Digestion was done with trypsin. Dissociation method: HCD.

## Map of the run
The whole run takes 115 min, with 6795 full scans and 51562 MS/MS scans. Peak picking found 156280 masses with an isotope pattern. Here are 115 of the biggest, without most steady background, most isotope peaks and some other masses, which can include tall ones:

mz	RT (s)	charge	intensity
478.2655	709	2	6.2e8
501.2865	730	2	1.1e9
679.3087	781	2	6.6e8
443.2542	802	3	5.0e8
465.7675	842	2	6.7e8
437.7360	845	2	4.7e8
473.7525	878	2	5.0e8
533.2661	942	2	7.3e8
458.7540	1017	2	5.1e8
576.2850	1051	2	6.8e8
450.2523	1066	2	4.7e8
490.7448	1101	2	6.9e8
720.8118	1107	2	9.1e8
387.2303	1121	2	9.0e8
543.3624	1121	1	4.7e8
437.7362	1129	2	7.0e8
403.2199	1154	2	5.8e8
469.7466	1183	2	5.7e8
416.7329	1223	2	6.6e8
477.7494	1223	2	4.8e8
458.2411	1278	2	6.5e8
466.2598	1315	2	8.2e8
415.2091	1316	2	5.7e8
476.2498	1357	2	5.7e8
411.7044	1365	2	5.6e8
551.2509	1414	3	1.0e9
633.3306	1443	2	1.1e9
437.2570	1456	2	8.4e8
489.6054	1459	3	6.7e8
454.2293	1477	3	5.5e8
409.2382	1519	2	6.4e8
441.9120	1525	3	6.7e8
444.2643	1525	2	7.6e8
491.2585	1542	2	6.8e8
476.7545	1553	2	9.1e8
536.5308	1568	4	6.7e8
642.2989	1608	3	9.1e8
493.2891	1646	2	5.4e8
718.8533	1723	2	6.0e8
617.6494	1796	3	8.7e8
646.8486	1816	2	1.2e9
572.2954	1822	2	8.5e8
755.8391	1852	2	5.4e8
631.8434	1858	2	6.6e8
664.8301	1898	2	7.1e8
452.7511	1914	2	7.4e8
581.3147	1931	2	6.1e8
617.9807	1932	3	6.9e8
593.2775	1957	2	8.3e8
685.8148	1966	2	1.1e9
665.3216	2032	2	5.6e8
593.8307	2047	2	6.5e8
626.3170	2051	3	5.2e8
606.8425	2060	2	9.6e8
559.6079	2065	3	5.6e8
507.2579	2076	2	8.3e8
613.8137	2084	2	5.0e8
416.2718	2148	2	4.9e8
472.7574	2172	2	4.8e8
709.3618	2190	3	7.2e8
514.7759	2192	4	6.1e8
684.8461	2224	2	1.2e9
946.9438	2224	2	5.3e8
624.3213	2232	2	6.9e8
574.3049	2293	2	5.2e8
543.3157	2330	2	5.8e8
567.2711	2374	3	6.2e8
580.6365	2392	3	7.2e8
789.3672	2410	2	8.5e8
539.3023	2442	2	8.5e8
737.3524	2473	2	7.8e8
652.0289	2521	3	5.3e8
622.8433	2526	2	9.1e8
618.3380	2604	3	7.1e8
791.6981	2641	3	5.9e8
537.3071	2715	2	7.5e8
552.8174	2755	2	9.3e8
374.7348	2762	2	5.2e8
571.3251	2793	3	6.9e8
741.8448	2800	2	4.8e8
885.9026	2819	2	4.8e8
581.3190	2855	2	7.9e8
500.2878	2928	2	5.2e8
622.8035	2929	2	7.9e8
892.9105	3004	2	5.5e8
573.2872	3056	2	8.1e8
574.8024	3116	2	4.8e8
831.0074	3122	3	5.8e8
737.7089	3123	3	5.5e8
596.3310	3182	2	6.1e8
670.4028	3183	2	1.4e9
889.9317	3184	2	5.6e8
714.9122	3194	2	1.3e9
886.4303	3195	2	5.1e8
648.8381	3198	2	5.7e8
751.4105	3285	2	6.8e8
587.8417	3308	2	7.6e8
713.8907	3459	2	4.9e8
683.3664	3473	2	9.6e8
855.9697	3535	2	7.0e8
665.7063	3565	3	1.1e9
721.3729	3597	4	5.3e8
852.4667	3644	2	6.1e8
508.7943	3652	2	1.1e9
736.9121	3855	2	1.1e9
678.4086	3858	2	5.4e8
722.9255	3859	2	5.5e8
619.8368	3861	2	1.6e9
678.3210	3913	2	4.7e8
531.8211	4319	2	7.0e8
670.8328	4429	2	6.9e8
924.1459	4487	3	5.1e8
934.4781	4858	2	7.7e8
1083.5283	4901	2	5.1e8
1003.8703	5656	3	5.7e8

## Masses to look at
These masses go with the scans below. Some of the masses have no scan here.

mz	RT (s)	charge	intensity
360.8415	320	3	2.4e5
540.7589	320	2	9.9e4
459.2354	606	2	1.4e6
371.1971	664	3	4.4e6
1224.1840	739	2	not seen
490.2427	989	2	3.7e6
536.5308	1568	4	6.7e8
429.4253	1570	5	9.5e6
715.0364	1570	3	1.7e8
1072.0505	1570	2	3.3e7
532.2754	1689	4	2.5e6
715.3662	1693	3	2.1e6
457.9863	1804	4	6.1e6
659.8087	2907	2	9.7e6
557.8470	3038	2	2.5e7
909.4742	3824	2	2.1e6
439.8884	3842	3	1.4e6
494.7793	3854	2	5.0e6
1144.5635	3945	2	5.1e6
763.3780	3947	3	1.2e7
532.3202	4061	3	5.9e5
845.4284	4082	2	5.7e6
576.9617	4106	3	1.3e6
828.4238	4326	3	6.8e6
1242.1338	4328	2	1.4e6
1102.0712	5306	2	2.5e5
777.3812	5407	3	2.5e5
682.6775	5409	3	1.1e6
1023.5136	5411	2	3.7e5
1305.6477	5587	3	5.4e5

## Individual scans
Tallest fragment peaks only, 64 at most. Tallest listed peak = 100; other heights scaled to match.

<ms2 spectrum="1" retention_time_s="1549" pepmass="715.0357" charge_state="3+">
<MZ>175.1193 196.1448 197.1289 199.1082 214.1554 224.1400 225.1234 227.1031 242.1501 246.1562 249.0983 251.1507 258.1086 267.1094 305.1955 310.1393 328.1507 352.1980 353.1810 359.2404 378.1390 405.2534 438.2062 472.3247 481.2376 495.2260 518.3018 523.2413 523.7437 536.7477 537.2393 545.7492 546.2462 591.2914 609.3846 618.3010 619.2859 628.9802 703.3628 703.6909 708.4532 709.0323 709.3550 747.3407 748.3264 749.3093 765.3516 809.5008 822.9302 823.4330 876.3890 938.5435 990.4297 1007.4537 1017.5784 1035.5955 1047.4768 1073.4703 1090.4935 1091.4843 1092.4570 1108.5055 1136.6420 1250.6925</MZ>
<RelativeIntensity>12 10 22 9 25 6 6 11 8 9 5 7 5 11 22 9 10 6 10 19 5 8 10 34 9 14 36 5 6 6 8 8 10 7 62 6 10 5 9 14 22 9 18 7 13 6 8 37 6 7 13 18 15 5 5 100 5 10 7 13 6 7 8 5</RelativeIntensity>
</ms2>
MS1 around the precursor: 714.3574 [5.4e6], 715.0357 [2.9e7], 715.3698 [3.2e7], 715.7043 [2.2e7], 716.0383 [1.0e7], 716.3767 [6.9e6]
Candidate: QIQEHEQNTPETVHLIAR
Estimated probability: 0.99
Close rivals: n/a
Labelled peaks:
| m/z | ion |
|---|---|
| 175.1193 | y1 |
| 246.1562 | y2 |
| 359.2404 | y3 |
| 472.3247 | y4 |
| 609.3846 | y5 |
| 305.1955 | y5^2 |
| 708.4532 | y6 |
| 809.5008 | y7 |
| 405.2534 | y7^2 |
| 938.5435 | y8 |
| 1035.5955 | y9 |
| 518.3018 | y9^2 |
| 1136.6420 | y10 |
| 1250.6925 | y11 |
| 822.9302 | y14^2 |
| 242.1501 | b2 |
| 765.3516 | b6 |
| 1007.4537 | b8 |
| 1108.5055 | b9 |
| 1017.5784 | y9-H2O |
| 224.1400 | b2-H2O |
| 225.1234 | b2-NH3 |
| 352.1980 | b3-H2O |
| 353.1810 | b3-NH3 |
| 481.2376 | b4-H2O |
| 618.3010 | b5-H2O |
| 619.2859 | b5-NH3 |
| 747.3407 | b6-H2O |
| 748.3264 | b6-NH3 |
| 876.3890 | b7-NH3 |
| 438.2062 | b7-H2O^2 |
| 990.4297 | b8-NH3 |
| 495.2260 | b8-H2O^2 |
| 1090.4935 | b9-H2O |
| 1091.4843 | b9-NH3 |
| 545.7492 | b9-H2O^2 |
| 546.2462 | b9-NH3^2 |
| 214.1554 | a2 |
| 709.0323 | p-H2O^3 |
| 709.3550 | p-NH3^3 |
| 199.1082 | int(TP) |
| 227.1031 | int(PE) |
| 249.0983 | int(EH-H2O) |
| 251.1507 | int(HL) |
| 258.1086 | int(QE) |
| 267.1094 | int(EH) |
| 310.1393 | int(TPE-H2O) |
| 328.1507 | int(TPE) |
| 823.4330 | y14^2+i |

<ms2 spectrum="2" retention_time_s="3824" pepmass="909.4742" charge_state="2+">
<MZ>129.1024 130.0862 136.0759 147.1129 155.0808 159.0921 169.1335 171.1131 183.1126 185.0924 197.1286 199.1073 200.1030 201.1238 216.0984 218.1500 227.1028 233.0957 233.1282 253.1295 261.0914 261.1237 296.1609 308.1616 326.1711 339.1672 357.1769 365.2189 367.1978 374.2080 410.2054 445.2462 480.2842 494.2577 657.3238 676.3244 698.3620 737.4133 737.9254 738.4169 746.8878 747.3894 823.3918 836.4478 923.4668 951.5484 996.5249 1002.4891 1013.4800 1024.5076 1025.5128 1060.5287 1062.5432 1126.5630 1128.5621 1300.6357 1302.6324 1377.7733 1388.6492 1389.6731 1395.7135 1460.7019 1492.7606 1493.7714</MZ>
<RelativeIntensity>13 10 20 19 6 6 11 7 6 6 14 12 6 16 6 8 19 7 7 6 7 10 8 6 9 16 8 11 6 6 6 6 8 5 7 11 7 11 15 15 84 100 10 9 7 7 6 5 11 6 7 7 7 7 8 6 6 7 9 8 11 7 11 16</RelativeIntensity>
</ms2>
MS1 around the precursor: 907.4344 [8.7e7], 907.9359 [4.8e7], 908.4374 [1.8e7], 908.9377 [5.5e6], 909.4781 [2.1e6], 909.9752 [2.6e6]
Candidate: VPEPPTAIEQVYEFAK
Estimated probability: 0.99
Close rivals: n/a
Labelled peaks:
| m/z | ion |
|---|---|
| 147.1129 | y1 |
| 218.1500 | y2 |
| 365.2189 | y3 |
| 494.2577 | y4 |
| 657.3238 | y5 |
| 1395.7135 | y12 |
| 698.3620 | y12^2 |
| 1492.7606 | y13 |
| 746.8878 | y13^2 |
| 197.1286 | b2 |
| 326.1711 | b3 |
| 1062.5432 | b10 |
| 129.1024 | y1-H2O |
| 130.0862 | y1-NH3 |
| 201.1238 | y2-NH3 |
| 308.1616 | b3-H2O |
| 169.1335 | a2 |
| 296.1609 | int(PPT) |
| 339.1672 | int(EQV-H2O) |
| 357.1769 | int(EQV) |
| 367.1978 | int(PPTA) |
| 480.2842 | int(PPTAI) |
| 136.0759 | imm(Y) |
| 747.3894 | y13^2+i |
| 1493.7714 | y13+i |

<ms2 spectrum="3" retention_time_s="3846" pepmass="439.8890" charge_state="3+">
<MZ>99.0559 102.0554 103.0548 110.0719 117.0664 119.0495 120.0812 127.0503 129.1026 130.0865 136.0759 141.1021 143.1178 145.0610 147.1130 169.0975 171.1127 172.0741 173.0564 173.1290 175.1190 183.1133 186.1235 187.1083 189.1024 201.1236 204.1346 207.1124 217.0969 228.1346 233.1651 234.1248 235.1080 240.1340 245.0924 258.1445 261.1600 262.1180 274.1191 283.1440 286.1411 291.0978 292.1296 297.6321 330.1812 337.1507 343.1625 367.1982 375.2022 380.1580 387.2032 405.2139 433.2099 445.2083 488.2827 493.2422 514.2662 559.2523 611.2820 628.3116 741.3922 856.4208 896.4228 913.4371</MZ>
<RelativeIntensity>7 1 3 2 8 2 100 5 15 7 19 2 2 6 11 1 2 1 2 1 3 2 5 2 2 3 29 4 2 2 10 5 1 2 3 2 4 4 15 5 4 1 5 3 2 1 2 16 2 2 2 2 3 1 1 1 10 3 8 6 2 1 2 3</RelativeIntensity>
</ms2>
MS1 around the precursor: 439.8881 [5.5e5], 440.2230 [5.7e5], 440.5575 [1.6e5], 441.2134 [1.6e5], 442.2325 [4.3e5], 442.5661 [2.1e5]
Candidate: GSFLGDLNFYGK
Estimated probability: 0.99
Close rivals: n/a
Labelled peaks:
| m/z | ion |
|---|---|
| 147.1130 | y1 |
| 204.1346 | y2 |
| 367.1982 | y3 |
| 514.2662 | y4 |
| 628.3116 | y5 |
| 741.3922 | y6 |
| 856.4208 | y7 |
| 913.4371 | y8 |
| 145.0610 | b2 |
| 292.1296 | b3 |
| 405.2139 | b4 |
| 129.1026 | y1-H2O |
| 130.0865 | y1-NH3 |
| 186.1235 | y2-H2O |
| 187.1083 | y2-NH3 |
| 611.2820 | y5-NH3 |
| 896.4228 | y8-NH3 |
| 127.0503 | b2-H2O |
| 274.1191 | b3-H2O |
| 387.2032 | b4-H2O |
| 559.2523 | b6-H2O |
| 117.0664 | a2 |
| 143.1178 | int(LG-CO) |
| 171.1127 | int(LG) |
| 173.0564 | int(GD) |
| 207.1124 | int(SF-CO) |
| 217.0969 | int(SF-H2O) |
| 228.1346 | int(LN) |
| 233.1651 | int(FL-CO) |
| 234.1248 | int(NF-CO) |
| 235.1080 | int(SF) |
| 261.1600 | int(FL) |
| 262.1180 | int(NF) |
| 286.1411 | int(LGD) |
| 343.1625 | int(DLN) |
| 375.2022 | int(LNF) |
| 433.2099 | int(FLGD) |
| 120.0812 | imm(F) |
| 136.0759 | imm(Y) |

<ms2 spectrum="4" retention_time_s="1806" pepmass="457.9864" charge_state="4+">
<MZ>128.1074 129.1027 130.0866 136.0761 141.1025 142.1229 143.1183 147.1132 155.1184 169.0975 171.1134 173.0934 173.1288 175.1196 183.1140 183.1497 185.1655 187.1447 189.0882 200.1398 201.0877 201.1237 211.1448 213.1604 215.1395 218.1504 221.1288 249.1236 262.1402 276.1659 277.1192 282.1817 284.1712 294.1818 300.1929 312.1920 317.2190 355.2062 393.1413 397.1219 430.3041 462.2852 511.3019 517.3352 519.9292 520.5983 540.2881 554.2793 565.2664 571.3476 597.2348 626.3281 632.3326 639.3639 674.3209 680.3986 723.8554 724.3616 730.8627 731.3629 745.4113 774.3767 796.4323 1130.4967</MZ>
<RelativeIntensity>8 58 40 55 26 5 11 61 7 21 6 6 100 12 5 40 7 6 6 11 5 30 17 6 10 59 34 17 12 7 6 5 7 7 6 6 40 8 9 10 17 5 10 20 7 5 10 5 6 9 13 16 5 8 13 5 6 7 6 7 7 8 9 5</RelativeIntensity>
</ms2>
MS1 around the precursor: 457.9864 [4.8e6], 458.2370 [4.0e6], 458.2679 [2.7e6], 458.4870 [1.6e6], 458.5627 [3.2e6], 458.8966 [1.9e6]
Candidate: none found

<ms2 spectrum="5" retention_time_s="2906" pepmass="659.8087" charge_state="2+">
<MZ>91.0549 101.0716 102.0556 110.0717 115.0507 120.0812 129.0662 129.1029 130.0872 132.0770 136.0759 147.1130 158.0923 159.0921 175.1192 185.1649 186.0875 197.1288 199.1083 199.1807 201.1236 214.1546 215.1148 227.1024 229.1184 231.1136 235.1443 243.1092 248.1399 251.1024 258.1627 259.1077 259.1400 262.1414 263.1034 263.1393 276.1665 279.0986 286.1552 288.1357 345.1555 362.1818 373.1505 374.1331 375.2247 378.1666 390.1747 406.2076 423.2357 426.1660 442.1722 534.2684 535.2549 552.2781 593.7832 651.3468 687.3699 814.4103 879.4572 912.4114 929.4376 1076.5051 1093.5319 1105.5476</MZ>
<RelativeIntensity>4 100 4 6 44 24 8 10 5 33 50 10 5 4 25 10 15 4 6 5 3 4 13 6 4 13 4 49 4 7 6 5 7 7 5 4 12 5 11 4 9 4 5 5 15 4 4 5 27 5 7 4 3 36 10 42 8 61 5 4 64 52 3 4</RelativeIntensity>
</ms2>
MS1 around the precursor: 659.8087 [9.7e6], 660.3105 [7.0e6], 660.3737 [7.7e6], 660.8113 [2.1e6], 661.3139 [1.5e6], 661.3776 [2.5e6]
Candidate: GGQFDYVEFTR
Estimated probability: 0.99
Close rivals: n/a
Labelled peaks:
| m/z | ion |
|---|---|
| 175.1192 | y1 |
| 276.1665 | y2 |
| 423.2357 | y3 |
| 552.2781 | y4 |
| 651.3468 | y5 |
| 814.4103 | y6 |
| 929.4376 | y7 |
| 1076.5051 | y8 |
| 115.0507 | b2 |
| 243.1092 | b3 |
| 390.1747 | b4 |
| 158.0923 | y1-NH3 |
| 259.1400 | y2-NH3 |
| 406.2076 | y3-NH3 |
| 534.2684 | y4-H2O |
| 535.2549 | y4-NH3 |
| 912.4114 | y7-NH3 |
| 593.7832 | y9-H2O^2 |
| 373.1505 | b4-NH3 |
| 215.1148 | a3 |
| 362.1818 | a4 |
| 186.0875 | int(GQ) |
| 201.1236 | int(VE-CO) |
| 229.1184 | int(VE) |
| 235.1443 | int(YV-CO) |
| 251.1024 | int(DY-CO) |
| 263.1034 | int(FD) |
| 263.1393 | int(YV) |
| 279.0986 | int(DY) |
| 378.1666 | int(DYV) |
| 426.1660 | int(FDY) |
| 101.0716 | imm(Q) |
| 102.0556 | imm(E) |
| 120.0812 | imm(F) |
| 136.0759 | imm(Y) |

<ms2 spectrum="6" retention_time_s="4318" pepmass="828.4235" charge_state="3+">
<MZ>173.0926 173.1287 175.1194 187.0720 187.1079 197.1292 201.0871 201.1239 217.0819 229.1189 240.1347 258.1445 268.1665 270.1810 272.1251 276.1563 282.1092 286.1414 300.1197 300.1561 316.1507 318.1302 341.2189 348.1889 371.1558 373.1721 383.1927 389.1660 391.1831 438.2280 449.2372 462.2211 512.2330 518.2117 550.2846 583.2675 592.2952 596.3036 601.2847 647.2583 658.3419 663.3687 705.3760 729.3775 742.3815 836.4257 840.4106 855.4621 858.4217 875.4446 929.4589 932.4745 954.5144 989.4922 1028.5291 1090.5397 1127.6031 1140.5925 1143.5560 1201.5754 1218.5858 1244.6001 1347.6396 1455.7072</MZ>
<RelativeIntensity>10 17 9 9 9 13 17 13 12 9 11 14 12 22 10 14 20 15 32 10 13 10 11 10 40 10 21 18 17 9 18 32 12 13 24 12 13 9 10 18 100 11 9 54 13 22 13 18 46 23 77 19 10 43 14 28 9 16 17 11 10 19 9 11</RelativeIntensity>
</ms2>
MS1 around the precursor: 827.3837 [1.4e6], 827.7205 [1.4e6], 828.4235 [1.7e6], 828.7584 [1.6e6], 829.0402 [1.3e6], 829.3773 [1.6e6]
Candidate: GVLADGTQIVEGVTDVAEAPVADEK
Estimated probability: 0.99
Close rivals: n/a
Labelled peaks:
| m/z | ion |
|---|---|
| 276.1563 | y2 |
| 391.1831 | y3 |
| 462.2211 | y4 |
| 658.3419 | y6 |
| 729.3775 | y7 |
| 858.4217 | y8 |
| 929.4589 | y9 |
| 1028.5291 | y10 |
| 1143.5560 | y11 |
| 1244.6001 | y12 |
| 270.1810 | b3 |
| 341.2189 | b4 |
| 742.3815 | b8 |
| 855.4621 | b9 |
| 1140.5925 | b12 |
| 258.1445 | y2-H2O |
| 373.1721 | y3-H2O |
| 840.4106 | y8-H2O |
| 596.3036 | b7-H2O |
| 173.0926 | int(AE-CO) |
| 173.1287 | int(VT-CO) |
| 187.0720 | int(AD) |
| 197.1292 | int(PV) |
| 201.0871 | int(AE) |
| 201.1239 | int(VT) |
| 217.0819 | int(TD) |
| 229.1189 | int(VE) |
| 268.1665 | int(APV) |
| 272.1251 | int(AEA) |
| 286.1414 | int(VEG) |
| 300.1561 | int(LAD) |
| 316.1507 | int(VTD) |
| 383.1927 | int(PVAD) |
| 512.2330 | int(PVADE) |

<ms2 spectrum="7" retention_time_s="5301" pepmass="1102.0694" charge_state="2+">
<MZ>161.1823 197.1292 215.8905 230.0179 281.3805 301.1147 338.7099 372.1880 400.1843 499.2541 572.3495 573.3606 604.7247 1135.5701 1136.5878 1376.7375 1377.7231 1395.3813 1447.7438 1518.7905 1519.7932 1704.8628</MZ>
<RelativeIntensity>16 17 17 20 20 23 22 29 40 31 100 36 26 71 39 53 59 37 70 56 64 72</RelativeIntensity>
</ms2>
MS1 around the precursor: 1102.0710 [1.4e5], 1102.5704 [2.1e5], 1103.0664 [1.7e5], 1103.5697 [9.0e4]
Candidate: VGENVWAAGAIATFEDGVLGAR
Estimated probability: 0.90
Close rivals: n/a
Labelled peaks:
| m/z | ion |
|---|---|
| 572.3495 | y6 |
| 1135.5701 | y11 |
| 1376.7375 | y14 |
| 1447.7438 | y15 |
| 1518.7905 | y16 |
| 1704.8628 | y17 |
| 400.1843 | b4 |
| 499.2541 | b5 |
| 372.1880 | a4 |
| 301.1147 | int(GEN) |
| 1519.7932 | y16+i |

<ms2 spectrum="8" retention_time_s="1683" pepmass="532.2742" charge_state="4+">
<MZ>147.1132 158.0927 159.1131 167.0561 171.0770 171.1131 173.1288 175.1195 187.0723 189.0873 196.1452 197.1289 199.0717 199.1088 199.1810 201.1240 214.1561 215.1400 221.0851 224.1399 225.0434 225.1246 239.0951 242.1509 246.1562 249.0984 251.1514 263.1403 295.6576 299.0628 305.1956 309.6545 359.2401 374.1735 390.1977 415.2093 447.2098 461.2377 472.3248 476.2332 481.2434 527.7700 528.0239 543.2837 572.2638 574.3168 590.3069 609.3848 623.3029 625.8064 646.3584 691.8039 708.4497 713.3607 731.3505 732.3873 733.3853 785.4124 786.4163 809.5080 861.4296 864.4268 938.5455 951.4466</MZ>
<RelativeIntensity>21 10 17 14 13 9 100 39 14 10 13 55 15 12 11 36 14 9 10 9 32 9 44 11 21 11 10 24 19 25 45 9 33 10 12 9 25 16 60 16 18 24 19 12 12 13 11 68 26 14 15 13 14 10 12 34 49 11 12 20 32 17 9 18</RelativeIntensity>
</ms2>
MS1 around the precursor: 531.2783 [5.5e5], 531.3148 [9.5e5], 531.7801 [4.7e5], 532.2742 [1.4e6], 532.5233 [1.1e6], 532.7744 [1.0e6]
Against scan 1, the neutral mass is about 17.02 Da lighter. Recurring here: scan 1's y2, y3, y4, y5, y5^2, y6, y7 and y8.
Candidate: [-17.0265]-QIQEHEQNTPETVHLIAR
Estimated probability: 0.99
Close rivals: n/a
Labelled peaks:
| m/z | ion |
|---|---|
| 175.1195 | y1 |
| 246.1562 | y2 |
| 359.2401 | y3 |
| 472.3248 | y4 |
| 609.3848 | y5 |
| 305.1956 | y5^2 |
| 708.4497 | y6 |
| 809.5080 | y7 |
| 938.5455 | y8 |
| 225.1246 | b2 |
| 158.0927 | y1-NH3 |
| 197.1289 | a2 |
| 527.7700 | p-H2O^4 |
| 528.0239 | p-H2O^4+i |

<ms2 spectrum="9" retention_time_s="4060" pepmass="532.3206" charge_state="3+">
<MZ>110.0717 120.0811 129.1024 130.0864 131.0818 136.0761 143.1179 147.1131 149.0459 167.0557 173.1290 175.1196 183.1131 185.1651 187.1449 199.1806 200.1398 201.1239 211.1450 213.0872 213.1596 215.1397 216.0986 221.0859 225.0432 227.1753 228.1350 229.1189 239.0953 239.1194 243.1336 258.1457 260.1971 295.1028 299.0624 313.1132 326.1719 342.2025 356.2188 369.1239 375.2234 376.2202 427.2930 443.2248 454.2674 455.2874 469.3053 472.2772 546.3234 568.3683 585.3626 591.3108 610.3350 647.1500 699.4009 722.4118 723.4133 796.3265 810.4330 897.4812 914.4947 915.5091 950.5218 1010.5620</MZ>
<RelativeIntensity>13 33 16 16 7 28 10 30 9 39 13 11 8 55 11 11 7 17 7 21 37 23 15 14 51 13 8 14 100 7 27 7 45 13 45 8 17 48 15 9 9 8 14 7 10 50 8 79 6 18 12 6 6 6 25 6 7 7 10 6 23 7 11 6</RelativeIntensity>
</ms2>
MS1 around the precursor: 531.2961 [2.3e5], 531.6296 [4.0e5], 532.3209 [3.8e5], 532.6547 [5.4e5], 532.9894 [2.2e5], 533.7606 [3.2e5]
Candidate: LVELIISQNLPDLK
Estimated probability: 0.99
Close rivals: n/a
Labelled peaks:
| m/z | ion |
|---|---|
| 147.1131 | y1 |
| 260.1971 | y2 |
| 375.2234 | y3 |
| 472.2772 | y4 |
| 585.3626 | y5 |
| 699.4009 | y6 |
| 914.4947 | y8 |
| 213.1596 | b2 |
| 342.2025 | b3 |
| 455.2874 | b4 |
| 568.3683 | b5 |
| 129.1024 | y1-H2O |
| 130.0864 | y1-NH3 |
| 454.2674 | y4-H2O |
| 810.4330 | y7-NH3 |
| 1010.5620 | y9-NH3 |
| 185.1651 | a2 |
| 427.2930 | a4 |
| 326.1719 | int(LPD) |
| 356.2188 | int(ELI) |
| 443.2248 | int(ISQN) |
| 469.3053 | int(ELII) |

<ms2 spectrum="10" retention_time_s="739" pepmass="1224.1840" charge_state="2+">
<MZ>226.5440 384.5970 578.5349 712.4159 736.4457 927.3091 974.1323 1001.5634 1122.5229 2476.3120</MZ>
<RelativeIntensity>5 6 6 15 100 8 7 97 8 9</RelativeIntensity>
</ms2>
Candidate: no reliable match

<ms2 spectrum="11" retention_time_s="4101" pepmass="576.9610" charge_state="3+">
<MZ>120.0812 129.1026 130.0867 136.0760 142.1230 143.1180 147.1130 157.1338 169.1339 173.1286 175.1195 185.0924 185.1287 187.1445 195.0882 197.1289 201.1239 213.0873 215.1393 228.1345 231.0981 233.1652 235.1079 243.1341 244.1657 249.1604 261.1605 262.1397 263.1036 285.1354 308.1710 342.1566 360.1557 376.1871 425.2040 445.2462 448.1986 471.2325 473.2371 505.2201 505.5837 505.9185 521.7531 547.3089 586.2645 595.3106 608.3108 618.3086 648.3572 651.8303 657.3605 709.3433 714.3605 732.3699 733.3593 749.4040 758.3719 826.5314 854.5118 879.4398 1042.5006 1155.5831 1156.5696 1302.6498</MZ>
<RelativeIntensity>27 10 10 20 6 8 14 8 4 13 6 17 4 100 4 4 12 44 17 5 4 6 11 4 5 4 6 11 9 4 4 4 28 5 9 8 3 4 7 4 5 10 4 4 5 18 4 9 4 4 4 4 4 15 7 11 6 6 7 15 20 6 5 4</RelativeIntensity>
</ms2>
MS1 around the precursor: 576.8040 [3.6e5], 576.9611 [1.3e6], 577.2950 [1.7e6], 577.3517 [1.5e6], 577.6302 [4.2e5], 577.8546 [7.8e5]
Candidate: TLPDFLYFHGIYDK
Estimated probability: 0.99
Close rivals: n/a
Labelled peaks:
| m/z | ion |
|---|---|
| 147.1130 | y1 |
| 262.1397 | y2 |
| 425.2040 | y3 |
| 595.3106 | y5 |
| 732.3699 | y6 |
| 879.4398 | y7 |
| 1042.5006 | y8 |
| 521.7531 | y8^2 |
| 1155.5831 | y9 |
| 1302.6498 | y10 |
| 651.8303 | y10^2 |
| 709.3433 | y11^2 |
| 505.5837 | y12^3 |
| 215.1393 | b2 |
| 129.1026 | y1-H2O |
| 130.0867 | y1-NH3 |
| 714.3605 | y6-H2O |
| 197.1289 | b2-H2O |
| 187.1445 | a2 |
| 185.0924 | int(PD-CO) |
| 195.0882 | int(HG) |
| 213.0873 | int(PD) |
| 233.1652 | int(FL-CO) |
| 235.1079 | int(DF-CO) |
| 261.1605 | int(FL) |
| 263.1036 | int(DF) |
| 285.1354 | int(FH) |
| 308.1710 | int(HGI) |
| 342.1566 | int(FHG) |
| 360.1557 | int(PDF) |
| 376.1871 | int(DFL) |
| 448.1986 | int(YFH) |
| 471.2325 | int(HGIY) |
| 473.2371 | int(LPDF) |
| 505.2201 | int(YFHG) |
| 120.0812 | imm(F) |
| 136.0760 | imm(Y) |

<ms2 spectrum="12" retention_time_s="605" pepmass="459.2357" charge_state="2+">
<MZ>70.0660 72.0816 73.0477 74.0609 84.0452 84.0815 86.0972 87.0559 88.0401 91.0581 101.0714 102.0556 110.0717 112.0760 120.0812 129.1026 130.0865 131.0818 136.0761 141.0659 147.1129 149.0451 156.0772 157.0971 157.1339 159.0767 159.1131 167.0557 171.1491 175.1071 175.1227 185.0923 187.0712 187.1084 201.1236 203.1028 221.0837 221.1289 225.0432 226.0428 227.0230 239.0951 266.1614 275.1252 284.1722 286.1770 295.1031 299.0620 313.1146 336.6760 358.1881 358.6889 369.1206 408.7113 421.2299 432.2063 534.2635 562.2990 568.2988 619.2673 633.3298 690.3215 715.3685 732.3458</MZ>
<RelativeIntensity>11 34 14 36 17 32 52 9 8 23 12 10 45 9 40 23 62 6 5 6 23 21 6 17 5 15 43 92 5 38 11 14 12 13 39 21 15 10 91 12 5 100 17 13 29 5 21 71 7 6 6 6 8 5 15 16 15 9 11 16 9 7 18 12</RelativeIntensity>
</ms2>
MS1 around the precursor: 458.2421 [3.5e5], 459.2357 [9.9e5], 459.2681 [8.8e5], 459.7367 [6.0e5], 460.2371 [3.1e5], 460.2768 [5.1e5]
Candidate: TTFFHHK
Estimated probability: 0.99
Close rivals: n/a
Labelled peaks:
| m/z | ion |
|---|---|
| 147.1129 | y1 |
| 284.1722 | y2 |
| 421.2299 | y3 |
| 568.2988 | y4 |
| 715.3685 | y5 |
| 358.1881 | y5^2 |
| 408.7113 | y6^2 |
| 203.1028 | b2 |
| 129.1026 | y1-H2O |
| 130.0865 | y1-NH3 |
| 266.1614 | y2-H2O |
| 185.0923 | b2-H2O |
| 74.0609 | a1 |
| 175.1071 | a2 |
| 432.2063 | int(FFH) |
| 84.0815 | imm(K-NH3) |
| 110.0717 | imm(H) |
| 120.0812 | imm(F) |

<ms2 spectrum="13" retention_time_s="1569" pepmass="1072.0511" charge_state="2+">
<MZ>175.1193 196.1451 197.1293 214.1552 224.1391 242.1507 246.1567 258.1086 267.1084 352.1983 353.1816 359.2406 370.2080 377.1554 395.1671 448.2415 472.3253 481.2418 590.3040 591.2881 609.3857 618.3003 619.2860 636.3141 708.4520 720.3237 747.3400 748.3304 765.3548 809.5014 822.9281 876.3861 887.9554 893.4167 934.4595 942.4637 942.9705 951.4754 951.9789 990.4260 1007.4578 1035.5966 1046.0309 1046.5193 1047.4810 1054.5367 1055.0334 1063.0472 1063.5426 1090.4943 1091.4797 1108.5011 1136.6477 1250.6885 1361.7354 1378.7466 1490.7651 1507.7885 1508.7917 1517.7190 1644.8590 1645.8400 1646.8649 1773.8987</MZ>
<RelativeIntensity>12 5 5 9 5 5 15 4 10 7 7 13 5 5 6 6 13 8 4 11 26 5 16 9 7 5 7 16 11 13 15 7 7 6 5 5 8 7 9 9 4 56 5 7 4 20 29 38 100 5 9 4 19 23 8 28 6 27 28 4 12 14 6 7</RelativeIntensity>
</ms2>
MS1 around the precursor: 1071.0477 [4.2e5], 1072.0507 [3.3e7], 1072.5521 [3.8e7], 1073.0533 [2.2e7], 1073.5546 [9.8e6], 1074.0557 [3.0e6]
The same neutral mass as scan 1, in a different charge state and at about the same time. Shared peaks include scan 1's y4, y5, y6, y7, y9, y10, y11 and y14^2.
Candidate: QIQEHEQNTPETVHLIAR
Estimated probability: 0.99
Close rivals: n/a
Labelled peaks:
| m/z | ion |
|---|---|
| 175.1193 | y1 |
| 246.1567 | y2 |
| 359.2406 | y3 |
| 472.3253 | y4 |
| 609.3857 | y5 |
| 708.4520 | y6 |
| 809.5014 | y7 |
| 1035.5966 | y9 |
| 1136.6477 | y10 |
| 1250.6885 | y11 |
| 1378.7466 | y12 |
| 1507.7885 | y13 |
| 1644.8590 | y14 |
| 822.9281 | y14^2 |
| 1773.8987 | y15 |
| 951.4754 | y16^2 |
| 242.1507 | b2 |
| 370.2080 | b3 |
| 636.3141 | b5 |
| 765.3548 | b6 |
| 893.4167 | b7 |
| 1007.4578 | b8 |
| 1108.5011 | b9 |
| 1490.7651 | y13-NH3 |
| 942.9705 | y16-NH3^2 |
| 224.1391 | b2-H2O |
| 352.1983 | b3-H2O |
| 353.1816 | b3-NH3 |
| 481.2418 | b4-H2O |
| 618.3003 | b5-H2O |
| 619.2860 | b5-NH3 |
| 747.3400 | b6-H2O |
| 748.3304 | b6-NH3 |
| 876.3861 | b7-NH3 |
| 990.4260 | b8-NH3 |
| 1090.4943 | b9-H2O |
| 1091.4797 | b9-NH3 |
| 214.1552 | a2 |
| 1063.0472 | p-H2O^2 |
| 1063.5426 | p-NH3^2 |
| 258.1086 | int(QE) |
| 267.1084 | int(EH) |
| 377.1554 | int(QEH-H2O) |
| 395.1671 | int(QEH) |
| 951.9789 | y16^2+i |
| 1508.7917 | y13+i |

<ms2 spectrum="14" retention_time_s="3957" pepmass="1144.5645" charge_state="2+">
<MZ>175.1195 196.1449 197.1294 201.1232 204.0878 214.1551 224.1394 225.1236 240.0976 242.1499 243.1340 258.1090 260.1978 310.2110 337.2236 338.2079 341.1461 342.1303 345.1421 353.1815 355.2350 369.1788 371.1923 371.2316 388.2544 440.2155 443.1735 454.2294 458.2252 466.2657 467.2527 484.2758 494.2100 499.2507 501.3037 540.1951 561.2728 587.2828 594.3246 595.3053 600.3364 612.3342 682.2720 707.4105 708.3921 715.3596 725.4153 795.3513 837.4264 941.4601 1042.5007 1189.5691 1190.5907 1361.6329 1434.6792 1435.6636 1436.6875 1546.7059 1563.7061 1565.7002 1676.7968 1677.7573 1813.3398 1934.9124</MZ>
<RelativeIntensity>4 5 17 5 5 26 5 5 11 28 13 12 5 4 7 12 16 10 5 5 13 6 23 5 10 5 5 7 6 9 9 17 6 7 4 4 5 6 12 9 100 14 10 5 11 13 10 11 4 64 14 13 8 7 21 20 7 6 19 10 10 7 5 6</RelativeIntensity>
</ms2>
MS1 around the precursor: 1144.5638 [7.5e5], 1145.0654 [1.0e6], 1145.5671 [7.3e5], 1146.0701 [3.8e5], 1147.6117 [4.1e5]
Candidate: QIIEQIEGGMFTPEDPDQLK
Estimated probability: 0.99
Close rivals: n/a
Labelled peaks:
| m/z | ion |
|---|---|
| 260.1978 | y2 |
| 388.2544 | y3 |
| 600.3364 | y5 |
| 715.3596 | y6 |
| 941.4601 | y8 |
| 1042.5007 | y9 |
| 1189.5691 | y10 |
| 1434.6792 | y13 |
| 1563.7061 | y14 |
| 1676.7968 | y15 |
| 242.1499 | b2 |
| 355.2350 | b3 |
| 484.2758 | b4 |
| 612.3342 | b5 |
| 725.4153 | b6 |
| 371.2316 | y3-NH3 |
| 224.1394 | b2-H2O |
| 225.1236 | b2-NH3 |
| 337.2236 | b3-H2O |
| 338.2079 | b3-NH3 |
| 466.2657 | b4-H2O |
| 467.2527 | b4-NH3 |
| 594.3246 | b5-H2O |
| 595.3053 | b5-NH3 |
| 707.4105 | b6-H2O |
| 708.3921 | b6-NH3 |
| 837.4264 | b7-NH3 |
| 214.1551 | a2 |
| 240.0976 | int(EQ-H2O) |
| 243.1340 | int(IE) |
| 258.1090 | int(EQ) |
| 341.1461 | int(PDQ) |
| 342.1303 | int(PED) |
| 353.1815 | int(IEQ-H2O) |
| 371.1923 | int(IEQ) |
| 454.2294 | int(PDQL) |
| 682.2720 | int(PEDPDQ) |

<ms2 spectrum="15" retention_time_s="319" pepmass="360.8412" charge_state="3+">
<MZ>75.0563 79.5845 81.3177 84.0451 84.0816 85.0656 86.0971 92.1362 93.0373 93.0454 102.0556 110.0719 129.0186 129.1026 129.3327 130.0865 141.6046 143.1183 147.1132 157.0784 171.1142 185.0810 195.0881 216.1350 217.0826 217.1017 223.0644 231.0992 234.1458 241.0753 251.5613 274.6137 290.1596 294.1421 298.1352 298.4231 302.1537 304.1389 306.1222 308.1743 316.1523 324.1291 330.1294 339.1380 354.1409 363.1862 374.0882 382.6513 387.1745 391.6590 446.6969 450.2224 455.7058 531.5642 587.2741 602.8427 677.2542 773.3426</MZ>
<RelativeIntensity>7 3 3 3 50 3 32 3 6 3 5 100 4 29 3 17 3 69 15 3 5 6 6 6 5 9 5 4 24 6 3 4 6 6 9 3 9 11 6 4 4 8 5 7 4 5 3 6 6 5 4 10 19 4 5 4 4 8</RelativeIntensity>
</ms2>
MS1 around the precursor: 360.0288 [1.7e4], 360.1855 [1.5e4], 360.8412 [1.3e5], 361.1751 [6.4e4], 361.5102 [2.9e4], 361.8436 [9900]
Candidate: GIHGEHSESK
Estimated probability: 0.99
Close rivals: n/a
Labelled peaks:
| m/z | ion |
|---|---|
| 147.1132 | y1 |
| 234.1458 | y2 |
| 363.1862 | y3 |
| 450.2224 | y4 |
| 587.2741 | y5 |
| 294.1421 | y5^2 |
| 773.3426 | y7 |
| 387.1745 | y7^2 |
| 455.7058 | y8^2 |
| 304.1389 | y8^3 |
| 171.1142 | b2 |
| 308.1743 | b3 |
| 316.1523 | b6^2 |
| 129.1026 | y1-H2O |
| 130.0865 | y1-NH3 |
| 216.1350 | y2-H2O |
| 217.1017 | y4-NH3^2 |
| 446.6969 | y8-H2O^2 |
| 290.1596 | b3-H2O |
| 143.1183 | a2 |
| 195.0881 | int(HG) |
| 217.0826 | int(SE) |
| 306.1222 | int(HGE-H2O) |
| 324.1291 | int(HGE) |
| 354.1409 | int(EHS) |
| 84.0451 | imm(E-H2O) |
| 84.0816 | imm(K-NH3) |
| 86.0971 | imm(L/I) |
| 102.0556 | imm(E) |
| 110.0719 | imm(H) |

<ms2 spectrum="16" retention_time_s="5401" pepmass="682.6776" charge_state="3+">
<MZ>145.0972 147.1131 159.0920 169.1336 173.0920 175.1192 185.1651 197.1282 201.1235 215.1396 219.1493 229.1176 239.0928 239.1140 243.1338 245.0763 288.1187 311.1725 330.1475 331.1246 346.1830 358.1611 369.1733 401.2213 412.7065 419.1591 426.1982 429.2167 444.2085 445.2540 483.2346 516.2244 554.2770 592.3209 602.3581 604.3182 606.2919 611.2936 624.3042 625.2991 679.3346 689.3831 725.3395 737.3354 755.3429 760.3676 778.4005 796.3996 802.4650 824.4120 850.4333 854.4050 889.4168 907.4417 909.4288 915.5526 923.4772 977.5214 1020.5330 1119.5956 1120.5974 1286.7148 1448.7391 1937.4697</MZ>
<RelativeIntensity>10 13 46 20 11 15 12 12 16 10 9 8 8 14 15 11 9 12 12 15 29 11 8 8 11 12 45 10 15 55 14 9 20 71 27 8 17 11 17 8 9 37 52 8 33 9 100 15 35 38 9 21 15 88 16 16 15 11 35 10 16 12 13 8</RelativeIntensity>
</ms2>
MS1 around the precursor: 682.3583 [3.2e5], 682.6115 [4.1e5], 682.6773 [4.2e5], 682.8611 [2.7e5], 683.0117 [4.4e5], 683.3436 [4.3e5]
Candidate: ATPVNDPTMVIEWFVNGR
Estimated probability: 0.99
Close rivals: n/a
Labelled peaks:
| m/z | ion |
|---|---|
| 175.1192 | y1 |
| 346.1830 | y3 |
| 445.2540 | y4 |
| 592.3209 | y5 |
| 778.4005 | y6 |
| 907.4417 | y7 |
| 1020.5330 | y8 |
| 1119.5956 | y9 |
| 1448.7391 | y12 |
| 173.0920 | b2 |
| 145.0972 | a2 |
| 311.1725 | int(PVN) |
| 330.1475 | int(PTM) |
| 426.1982 | int(PVND) |
| 429.2167 | int(IEW) |
| 624.3042 | int(PVNDPT) |
| 159.0920 | imm(W) |

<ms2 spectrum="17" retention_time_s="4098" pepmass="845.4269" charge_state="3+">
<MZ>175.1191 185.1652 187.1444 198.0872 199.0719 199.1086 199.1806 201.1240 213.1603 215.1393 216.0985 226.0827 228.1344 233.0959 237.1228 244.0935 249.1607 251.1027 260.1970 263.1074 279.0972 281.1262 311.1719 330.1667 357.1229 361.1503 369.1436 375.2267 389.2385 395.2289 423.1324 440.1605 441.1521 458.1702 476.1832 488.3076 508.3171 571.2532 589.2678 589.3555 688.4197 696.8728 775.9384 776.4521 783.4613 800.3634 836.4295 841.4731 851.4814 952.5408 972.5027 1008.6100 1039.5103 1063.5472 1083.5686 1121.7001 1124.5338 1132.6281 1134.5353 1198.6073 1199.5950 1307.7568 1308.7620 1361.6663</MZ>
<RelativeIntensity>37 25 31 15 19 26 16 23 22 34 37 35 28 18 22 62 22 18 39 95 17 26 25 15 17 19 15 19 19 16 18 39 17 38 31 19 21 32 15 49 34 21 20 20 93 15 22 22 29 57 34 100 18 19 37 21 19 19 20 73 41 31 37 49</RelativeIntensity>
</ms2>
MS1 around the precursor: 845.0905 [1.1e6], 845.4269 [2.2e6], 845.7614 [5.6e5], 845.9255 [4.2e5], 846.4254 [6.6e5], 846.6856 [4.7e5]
Candidate: YLVPEDKIGGTYDMTYVTLDIK
Estimated probability: 0.90
Close rivals: n/a
Labelled peaks:
| m/z | ion |
|---|---|
| 260.1970 | y2 |
| 375.2267 | y3 |
| 488.3076 | y4 |
| 589.3555 | y5 |
| 688.4197 | y6 |
| 851.4814 | y7 |
| 952.5408 | y8 |
| 1083.5686 | y9 |
| 1198.6073 | y10 |
| 1361.6663 | y11 |
| 836.4295 | y15-H2O^2 |
| 249.1607 | a2 |
| 198.0872 | int(GGT-H2O) |
| 216.0985 | int(GGT) |
| 228.1344 | int(IGG) |
| 330.1667 | int(TLD) |

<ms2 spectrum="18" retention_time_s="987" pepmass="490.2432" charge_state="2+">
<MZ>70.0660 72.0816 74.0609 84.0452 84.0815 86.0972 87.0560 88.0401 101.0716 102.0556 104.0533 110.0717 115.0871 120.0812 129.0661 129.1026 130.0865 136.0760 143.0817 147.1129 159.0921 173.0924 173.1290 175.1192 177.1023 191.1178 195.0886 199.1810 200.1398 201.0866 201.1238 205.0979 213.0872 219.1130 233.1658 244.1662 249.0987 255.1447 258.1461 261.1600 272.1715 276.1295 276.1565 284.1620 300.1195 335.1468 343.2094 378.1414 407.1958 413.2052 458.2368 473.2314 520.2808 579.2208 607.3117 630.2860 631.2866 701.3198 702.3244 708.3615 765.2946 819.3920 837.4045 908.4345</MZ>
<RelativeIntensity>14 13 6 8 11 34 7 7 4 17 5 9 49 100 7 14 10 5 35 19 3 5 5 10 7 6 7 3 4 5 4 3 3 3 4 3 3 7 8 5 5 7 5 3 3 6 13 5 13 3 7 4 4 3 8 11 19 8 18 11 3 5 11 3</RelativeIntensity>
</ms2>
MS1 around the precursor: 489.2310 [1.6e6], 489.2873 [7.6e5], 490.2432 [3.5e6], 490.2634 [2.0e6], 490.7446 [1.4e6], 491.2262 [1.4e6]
Candidate: AAETSLMEK
Estimated probability: 0.99
Close rivals: n/a
Labelled peaks:
| m/z | ion |
|---|---|
| 147.1129 | y1 |
| 276.1565 | y2 |
| 407.1958 | y3 |
| 520.2808 | y4 |
| 607.3117 | y5 |
| 708.3615 | y6 |
| 837.4045 | y7 |
| 908.4345 | y8 |
| 143.0817 | b2 |
| 129.1026 | y1-H2O |
| 130.0865 | y1-NH3 |
| 258.1461 | y2-H2O |
| 819.3920 | y7-H2O |
| 115.0871 | a2 |
| 74.0609 | imm(T) |
| 84.0452 | imm(E-H2O) |
| 84.0815 | imm(K-NH3) |
| 86.0972 | imm(L/I) |
| 102.0556 | imm(E) |
| 104.0533 | imm(M) |

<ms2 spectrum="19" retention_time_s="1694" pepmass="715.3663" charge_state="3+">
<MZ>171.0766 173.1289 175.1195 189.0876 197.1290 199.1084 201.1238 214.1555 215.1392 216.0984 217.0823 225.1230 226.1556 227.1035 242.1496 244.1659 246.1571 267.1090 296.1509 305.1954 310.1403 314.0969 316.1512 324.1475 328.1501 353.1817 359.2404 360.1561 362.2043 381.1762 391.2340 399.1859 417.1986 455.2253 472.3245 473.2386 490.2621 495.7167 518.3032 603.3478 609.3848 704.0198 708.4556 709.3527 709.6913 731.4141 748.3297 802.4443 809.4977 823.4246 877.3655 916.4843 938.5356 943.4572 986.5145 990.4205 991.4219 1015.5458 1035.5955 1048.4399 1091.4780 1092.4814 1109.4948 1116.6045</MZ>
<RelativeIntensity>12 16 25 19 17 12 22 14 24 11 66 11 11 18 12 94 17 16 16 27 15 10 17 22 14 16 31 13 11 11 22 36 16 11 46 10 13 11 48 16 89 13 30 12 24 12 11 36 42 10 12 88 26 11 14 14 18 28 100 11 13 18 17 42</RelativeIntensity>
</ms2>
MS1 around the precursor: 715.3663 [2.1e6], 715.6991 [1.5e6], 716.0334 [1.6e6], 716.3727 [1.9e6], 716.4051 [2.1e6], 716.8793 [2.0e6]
Compared with scan 13, this peptide measures about 0.99 Da heavier. The peaks in common include scan 13's y1, y2, y3, y4, y5, y6, y7 and y9. Shifted by that mass, divided by the ion's charge: that scan's b9 to 1109.4948, y14^2 to 823.4246.
Candidate: QIQEHEQ[+0.9840]NTPETVHLIAR
Estimated probability: 0.50
Close rivals: QIQEHEQN[+0.9840]TPETVHLIAR, 0.40; QIQ[+0.9840]EHEQNTPETVHLIAR, 0.05
Labelled peaks (best match):
| m/z | ion |
|---|---|
| 175.1195 | y1 |
| 246.1571 | y2 |
| 359.2404 | y3 |
| 472.3245 | y4 |
| 609.3848 | y5 |
| 305.1954 | y5^2 |
| 708.4556 | y6 |
| 809.4977 | y7 |
| 938.5356 | y8 |
| 1035.5955 | y9 |
| 518.3032 | y9^2 |
| 823.4246 | y14^2 |
| 242.1496 | b2 |
| 1109.4948 | b9 |
| 943.4572 | y16-NH3^2 |
| 225.1230 | b2-NH3 |
| 353.1817 | b3-NH3 |
| 310.1403 | b5-NH3^2 |
| 748.3297 | b6-NH3 |
| 877.3655 | b7-NH3 |
| 990.4205 | b8-H2O |
| 991.4219 | b8-NH3 |
| 495.7167 | b8-H2O^2 |
| 1091.4780 | b9-H2O |
| 214.1555 | a2 |
| 709.3527 | p-H2O^3 |
| 709.6913 | p-NH3^3 |
| 173.1289 | int(TV-CO) |
| 199.1084 | int(TP) |
| 201.1238 | int(TV) |
| 216.0984 | int(NT) |
| 227.1035 | int(PE) |
| 267.1090 | int(EH) |
| 328.1501 | int(TPE) |
| 1092.4814 | b9-H2O+i |

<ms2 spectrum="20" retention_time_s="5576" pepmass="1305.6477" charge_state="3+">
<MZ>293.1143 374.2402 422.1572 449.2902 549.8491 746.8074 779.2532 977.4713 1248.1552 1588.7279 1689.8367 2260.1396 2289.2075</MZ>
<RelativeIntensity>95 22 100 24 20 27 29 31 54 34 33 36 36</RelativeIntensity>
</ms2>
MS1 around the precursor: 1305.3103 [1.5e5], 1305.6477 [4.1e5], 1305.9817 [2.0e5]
Candidate: YEEIPVEATGDDVPQPISLFSDLSLHEWIEENIK with an M+2 precursor
Estimated probability: 0.60
Close rivals: n/a
Labelled peaks:
| m/z | ion |
|---|---|
| 374.2402 | y3 |
| 1248.1552 | y21^2 |
| 1689.8367 | y30^2 |
| 293.1143 | b2 |
| 422.1572 | b3 |

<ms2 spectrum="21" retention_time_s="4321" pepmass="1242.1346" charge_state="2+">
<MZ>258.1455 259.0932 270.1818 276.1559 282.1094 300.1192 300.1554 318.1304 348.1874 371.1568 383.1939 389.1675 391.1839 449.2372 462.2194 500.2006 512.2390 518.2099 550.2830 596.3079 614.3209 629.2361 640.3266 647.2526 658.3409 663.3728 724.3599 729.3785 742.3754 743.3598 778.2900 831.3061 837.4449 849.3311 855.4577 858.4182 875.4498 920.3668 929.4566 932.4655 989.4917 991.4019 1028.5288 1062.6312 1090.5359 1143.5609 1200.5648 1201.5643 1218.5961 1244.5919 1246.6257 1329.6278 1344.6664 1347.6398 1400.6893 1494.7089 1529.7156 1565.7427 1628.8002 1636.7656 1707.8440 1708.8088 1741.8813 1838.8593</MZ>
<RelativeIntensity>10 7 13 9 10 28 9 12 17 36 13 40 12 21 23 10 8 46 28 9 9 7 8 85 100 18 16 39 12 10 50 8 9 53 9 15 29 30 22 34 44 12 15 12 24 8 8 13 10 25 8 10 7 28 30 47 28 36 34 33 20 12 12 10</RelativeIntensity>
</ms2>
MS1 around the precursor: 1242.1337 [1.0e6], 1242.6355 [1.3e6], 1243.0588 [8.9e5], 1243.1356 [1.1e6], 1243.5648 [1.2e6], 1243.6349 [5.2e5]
The same neutral mass as scan 6, in a different charge state and at about the same time. The peaks in common include that scan's y4, y6, y7, y8, y9, y10, y11 and y12.
Candidate: GVLADGTQIVEGVTDVAEAPVADEK
Estimated probability: 0.99
Close rivals: n/a
Labelled peaks:
| m/z | ion |
|---|---|
| 276.1559 | y2 |
| 391.1839 | y3 |
| 462.2194 | y4 |
| 658.3409 | y6 |
| 729.3785 | y7 |
| 858.4182 | y8 |
| 929.4566 | y9 |
| 1028.5288 | y10 |
| 1143.5609 | y11 |
| 1244.5919 | y12 |
| 1400.6893 | y14 |
| 1529.7156 | y15 |
| 1628.8002 | y16 |
| 1741.8813 | y17 |
| 270.1818 | b3 |
| 614.3209 | b7 |
| 742.3754 | b8 |
| 855.4577 | b9 |
| 258.1455 | y2-H2O |
| 640.3266 | y6-H2O |
| 596.3079 | b7-H2O |
| 724.3599 | b8-H2O |
| 837.4449 | b9-H2O |
| 300.1554 | int(LAD) |
| 383.1939 | int(PVAD) |
| 512.2390 | int(PVADE) |

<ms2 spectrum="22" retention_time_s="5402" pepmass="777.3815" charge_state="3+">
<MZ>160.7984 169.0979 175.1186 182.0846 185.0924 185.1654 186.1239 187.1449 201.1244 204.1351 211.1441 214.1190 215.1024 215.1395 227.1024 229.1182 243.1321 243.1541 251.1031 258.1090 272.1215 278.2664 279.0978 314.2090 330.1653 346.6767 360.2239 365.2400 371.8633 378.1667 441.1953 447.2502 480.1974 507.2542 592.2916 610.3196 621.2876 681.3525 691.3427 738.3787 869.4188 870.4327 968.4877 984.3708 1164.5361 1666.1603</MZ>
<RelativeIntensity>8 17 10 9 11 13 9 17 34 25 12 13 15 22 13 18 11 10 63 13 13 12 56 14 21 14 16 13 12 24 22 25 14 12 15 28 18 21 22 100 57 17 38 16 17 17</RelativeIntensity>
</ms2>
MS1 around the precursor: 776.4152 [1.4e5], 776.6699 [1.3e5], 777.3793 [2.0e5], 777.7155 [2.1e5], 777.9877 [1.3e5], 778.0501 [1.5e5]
Candidate: DYVDGVGDTLDLVVMGAYSGVGK
Estimated probability: 0.90
Close rivals: n/a
Labelled peaks:
| m/z | ion |
|---|---|
| 204.1351 | y2 |
| 360.2239 | y4 |
| 610.3196 | y6 |
| 681.3525 | y7 |
| 738.3787 | y8 |
| 869.4188 | y9 |
| 968.4877 | y10 |
| 279.0978 | b2 |
| 378.1667 | b3 |
| 186.1239 | y2-H2O |
| 251.1031 | a2 |
| 187.1449 | int(TL-CO) |
| 201.1244 | int(LD-CO) |
| 214.1190 | int(GVG) |
| 215.1024 | int(VD) |
| 215.1395 | int(TL) |
| 229.1182 | int(LD) |
| 330.1653 | int(DTL) |

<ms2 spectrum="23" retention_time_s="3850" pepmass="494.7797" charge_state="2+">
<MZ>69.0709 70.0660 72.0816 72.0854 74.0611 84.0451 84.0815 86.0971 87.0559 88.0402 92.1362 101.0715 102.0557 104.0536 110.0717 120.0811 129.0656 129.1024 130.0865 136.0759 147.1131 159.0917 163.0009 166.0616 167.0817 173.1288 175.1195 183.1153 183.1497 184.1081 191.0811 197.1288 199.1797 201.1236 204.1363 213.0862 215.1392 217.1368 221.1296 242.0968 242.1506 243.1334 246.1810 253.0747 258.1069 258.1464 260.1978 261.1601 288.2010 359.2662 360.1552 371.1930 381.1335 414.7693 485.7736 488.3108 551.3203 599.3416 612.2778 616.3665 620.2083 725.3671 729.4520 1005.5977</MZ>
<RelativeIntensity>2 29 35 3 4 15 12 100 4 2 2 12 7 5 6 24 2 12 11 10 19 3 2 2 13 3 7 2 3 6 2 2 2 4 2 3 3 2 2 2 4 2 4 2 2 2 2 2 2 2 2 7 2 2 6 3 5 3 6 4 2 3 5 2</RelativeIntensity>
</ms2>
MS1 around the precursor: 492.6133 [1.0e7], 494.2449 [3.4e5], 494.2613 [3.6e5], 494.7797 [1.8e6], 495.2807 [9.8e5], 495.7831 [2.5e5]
Candidate: QMLQEIVK
Estimated probability: 0.99
Close rivals: n/a
Labelled peaks:
| m/z | ion |
|---|---|
| 147.1131 | y1 |
| 246.1810 | y2 |
| 359.2662 | y3 |
| 488.3108 | y4 |
| 616.3665 | y5 |
| 729.4520 | y6 |
| 129.1024 | y1-H2O |
| 130.0865 | y1-NH3 |
| 599.3416 | y5-NH3 |
| 242.0968 | b2-H2O |
| 612.2778 | b5-H2O |
| 725.3671 | b6-H2O |
| 101.0715 | a1 |
| 485.7736 | p-H2O^2 |
| 215.1392 | int(EI-CO) |
| 242.1506 | int(LQ) |
| 243.1334 | int(EI) |
| 258.1069 | int(QE) |
| 371.1930 | int(LQE) |
| 72.0816 | imm(V) |
| 84.0451 | imm(E-H2O) |
| 84.0815 | imm(K-NH3) |
| 86.0971 | imm(L/I) |
| 102.0557 | imm(E) |
| 104.0536 | imm(M) |

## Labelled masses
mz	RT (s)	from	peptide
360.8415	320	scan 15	GIHGEHSESK
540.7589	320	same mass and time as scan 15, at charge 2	GIHGEHSESK
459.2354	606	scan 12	TTFFHHK
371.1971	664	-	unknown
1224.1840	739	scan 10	unknown
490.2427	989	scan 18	AAETSLMEK
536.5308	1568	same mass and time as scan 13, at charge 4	QIQEHEQNTPETVHLIAR
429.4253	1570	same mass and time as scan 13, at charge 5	QIQEHEQNTPETVHLIAR
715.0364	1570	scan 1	QIQEHEQNTPETVHLIAR
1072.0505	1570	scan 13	QIQEHEQNTPETVHLIAR
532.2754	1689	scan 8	[-17.0265]-QIQEHEQNTPETVHLIAR
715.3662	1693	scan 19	QIQEHEQ[+0.9840]NTPETVHLIAR (site uncertain)
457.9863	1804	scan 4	unknown
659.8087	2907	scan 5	GGQFDYVEFTR
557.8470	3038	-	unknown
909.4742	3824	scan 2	VPEPPTAIEQVYEFAK
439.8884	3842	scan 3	GSFLGDLNFYGK
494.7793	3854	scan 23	QMLQEIVK
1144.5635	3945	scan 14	QIIEQIEGGMFTPEDPDQLK
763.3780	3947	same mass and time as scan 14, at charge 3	QIIEQIEGGMFTPEDPDQLK
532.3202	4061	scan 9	LVELIISQNLPDLK
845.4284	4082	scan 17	YLVPEDKIGGTYDMTYVTLDIK
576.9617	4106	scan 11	TLPDFLYFHGIYDK
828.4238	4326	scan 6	GVLADGTQIVEGVTDVAEAPVADEK
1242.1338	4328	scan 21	GVLADGTQIVEGVTDVAEAPVADEK
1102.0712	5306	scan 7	VGENVWAAGAIATFEDGVLGAR
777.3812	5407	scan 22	DYVDGVGDTLDLVVMGAYSGVGK
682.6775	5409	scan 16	ATPVNDPTMVIEWFVNGR
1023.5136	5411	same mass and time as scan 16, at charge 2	ATPVNDPTMVIEWFVNGR
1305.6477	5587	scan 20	YEEIPVEATGDDVPQPISLFSDLSLHEWIEENIK with an M+2 precursor (uncertain)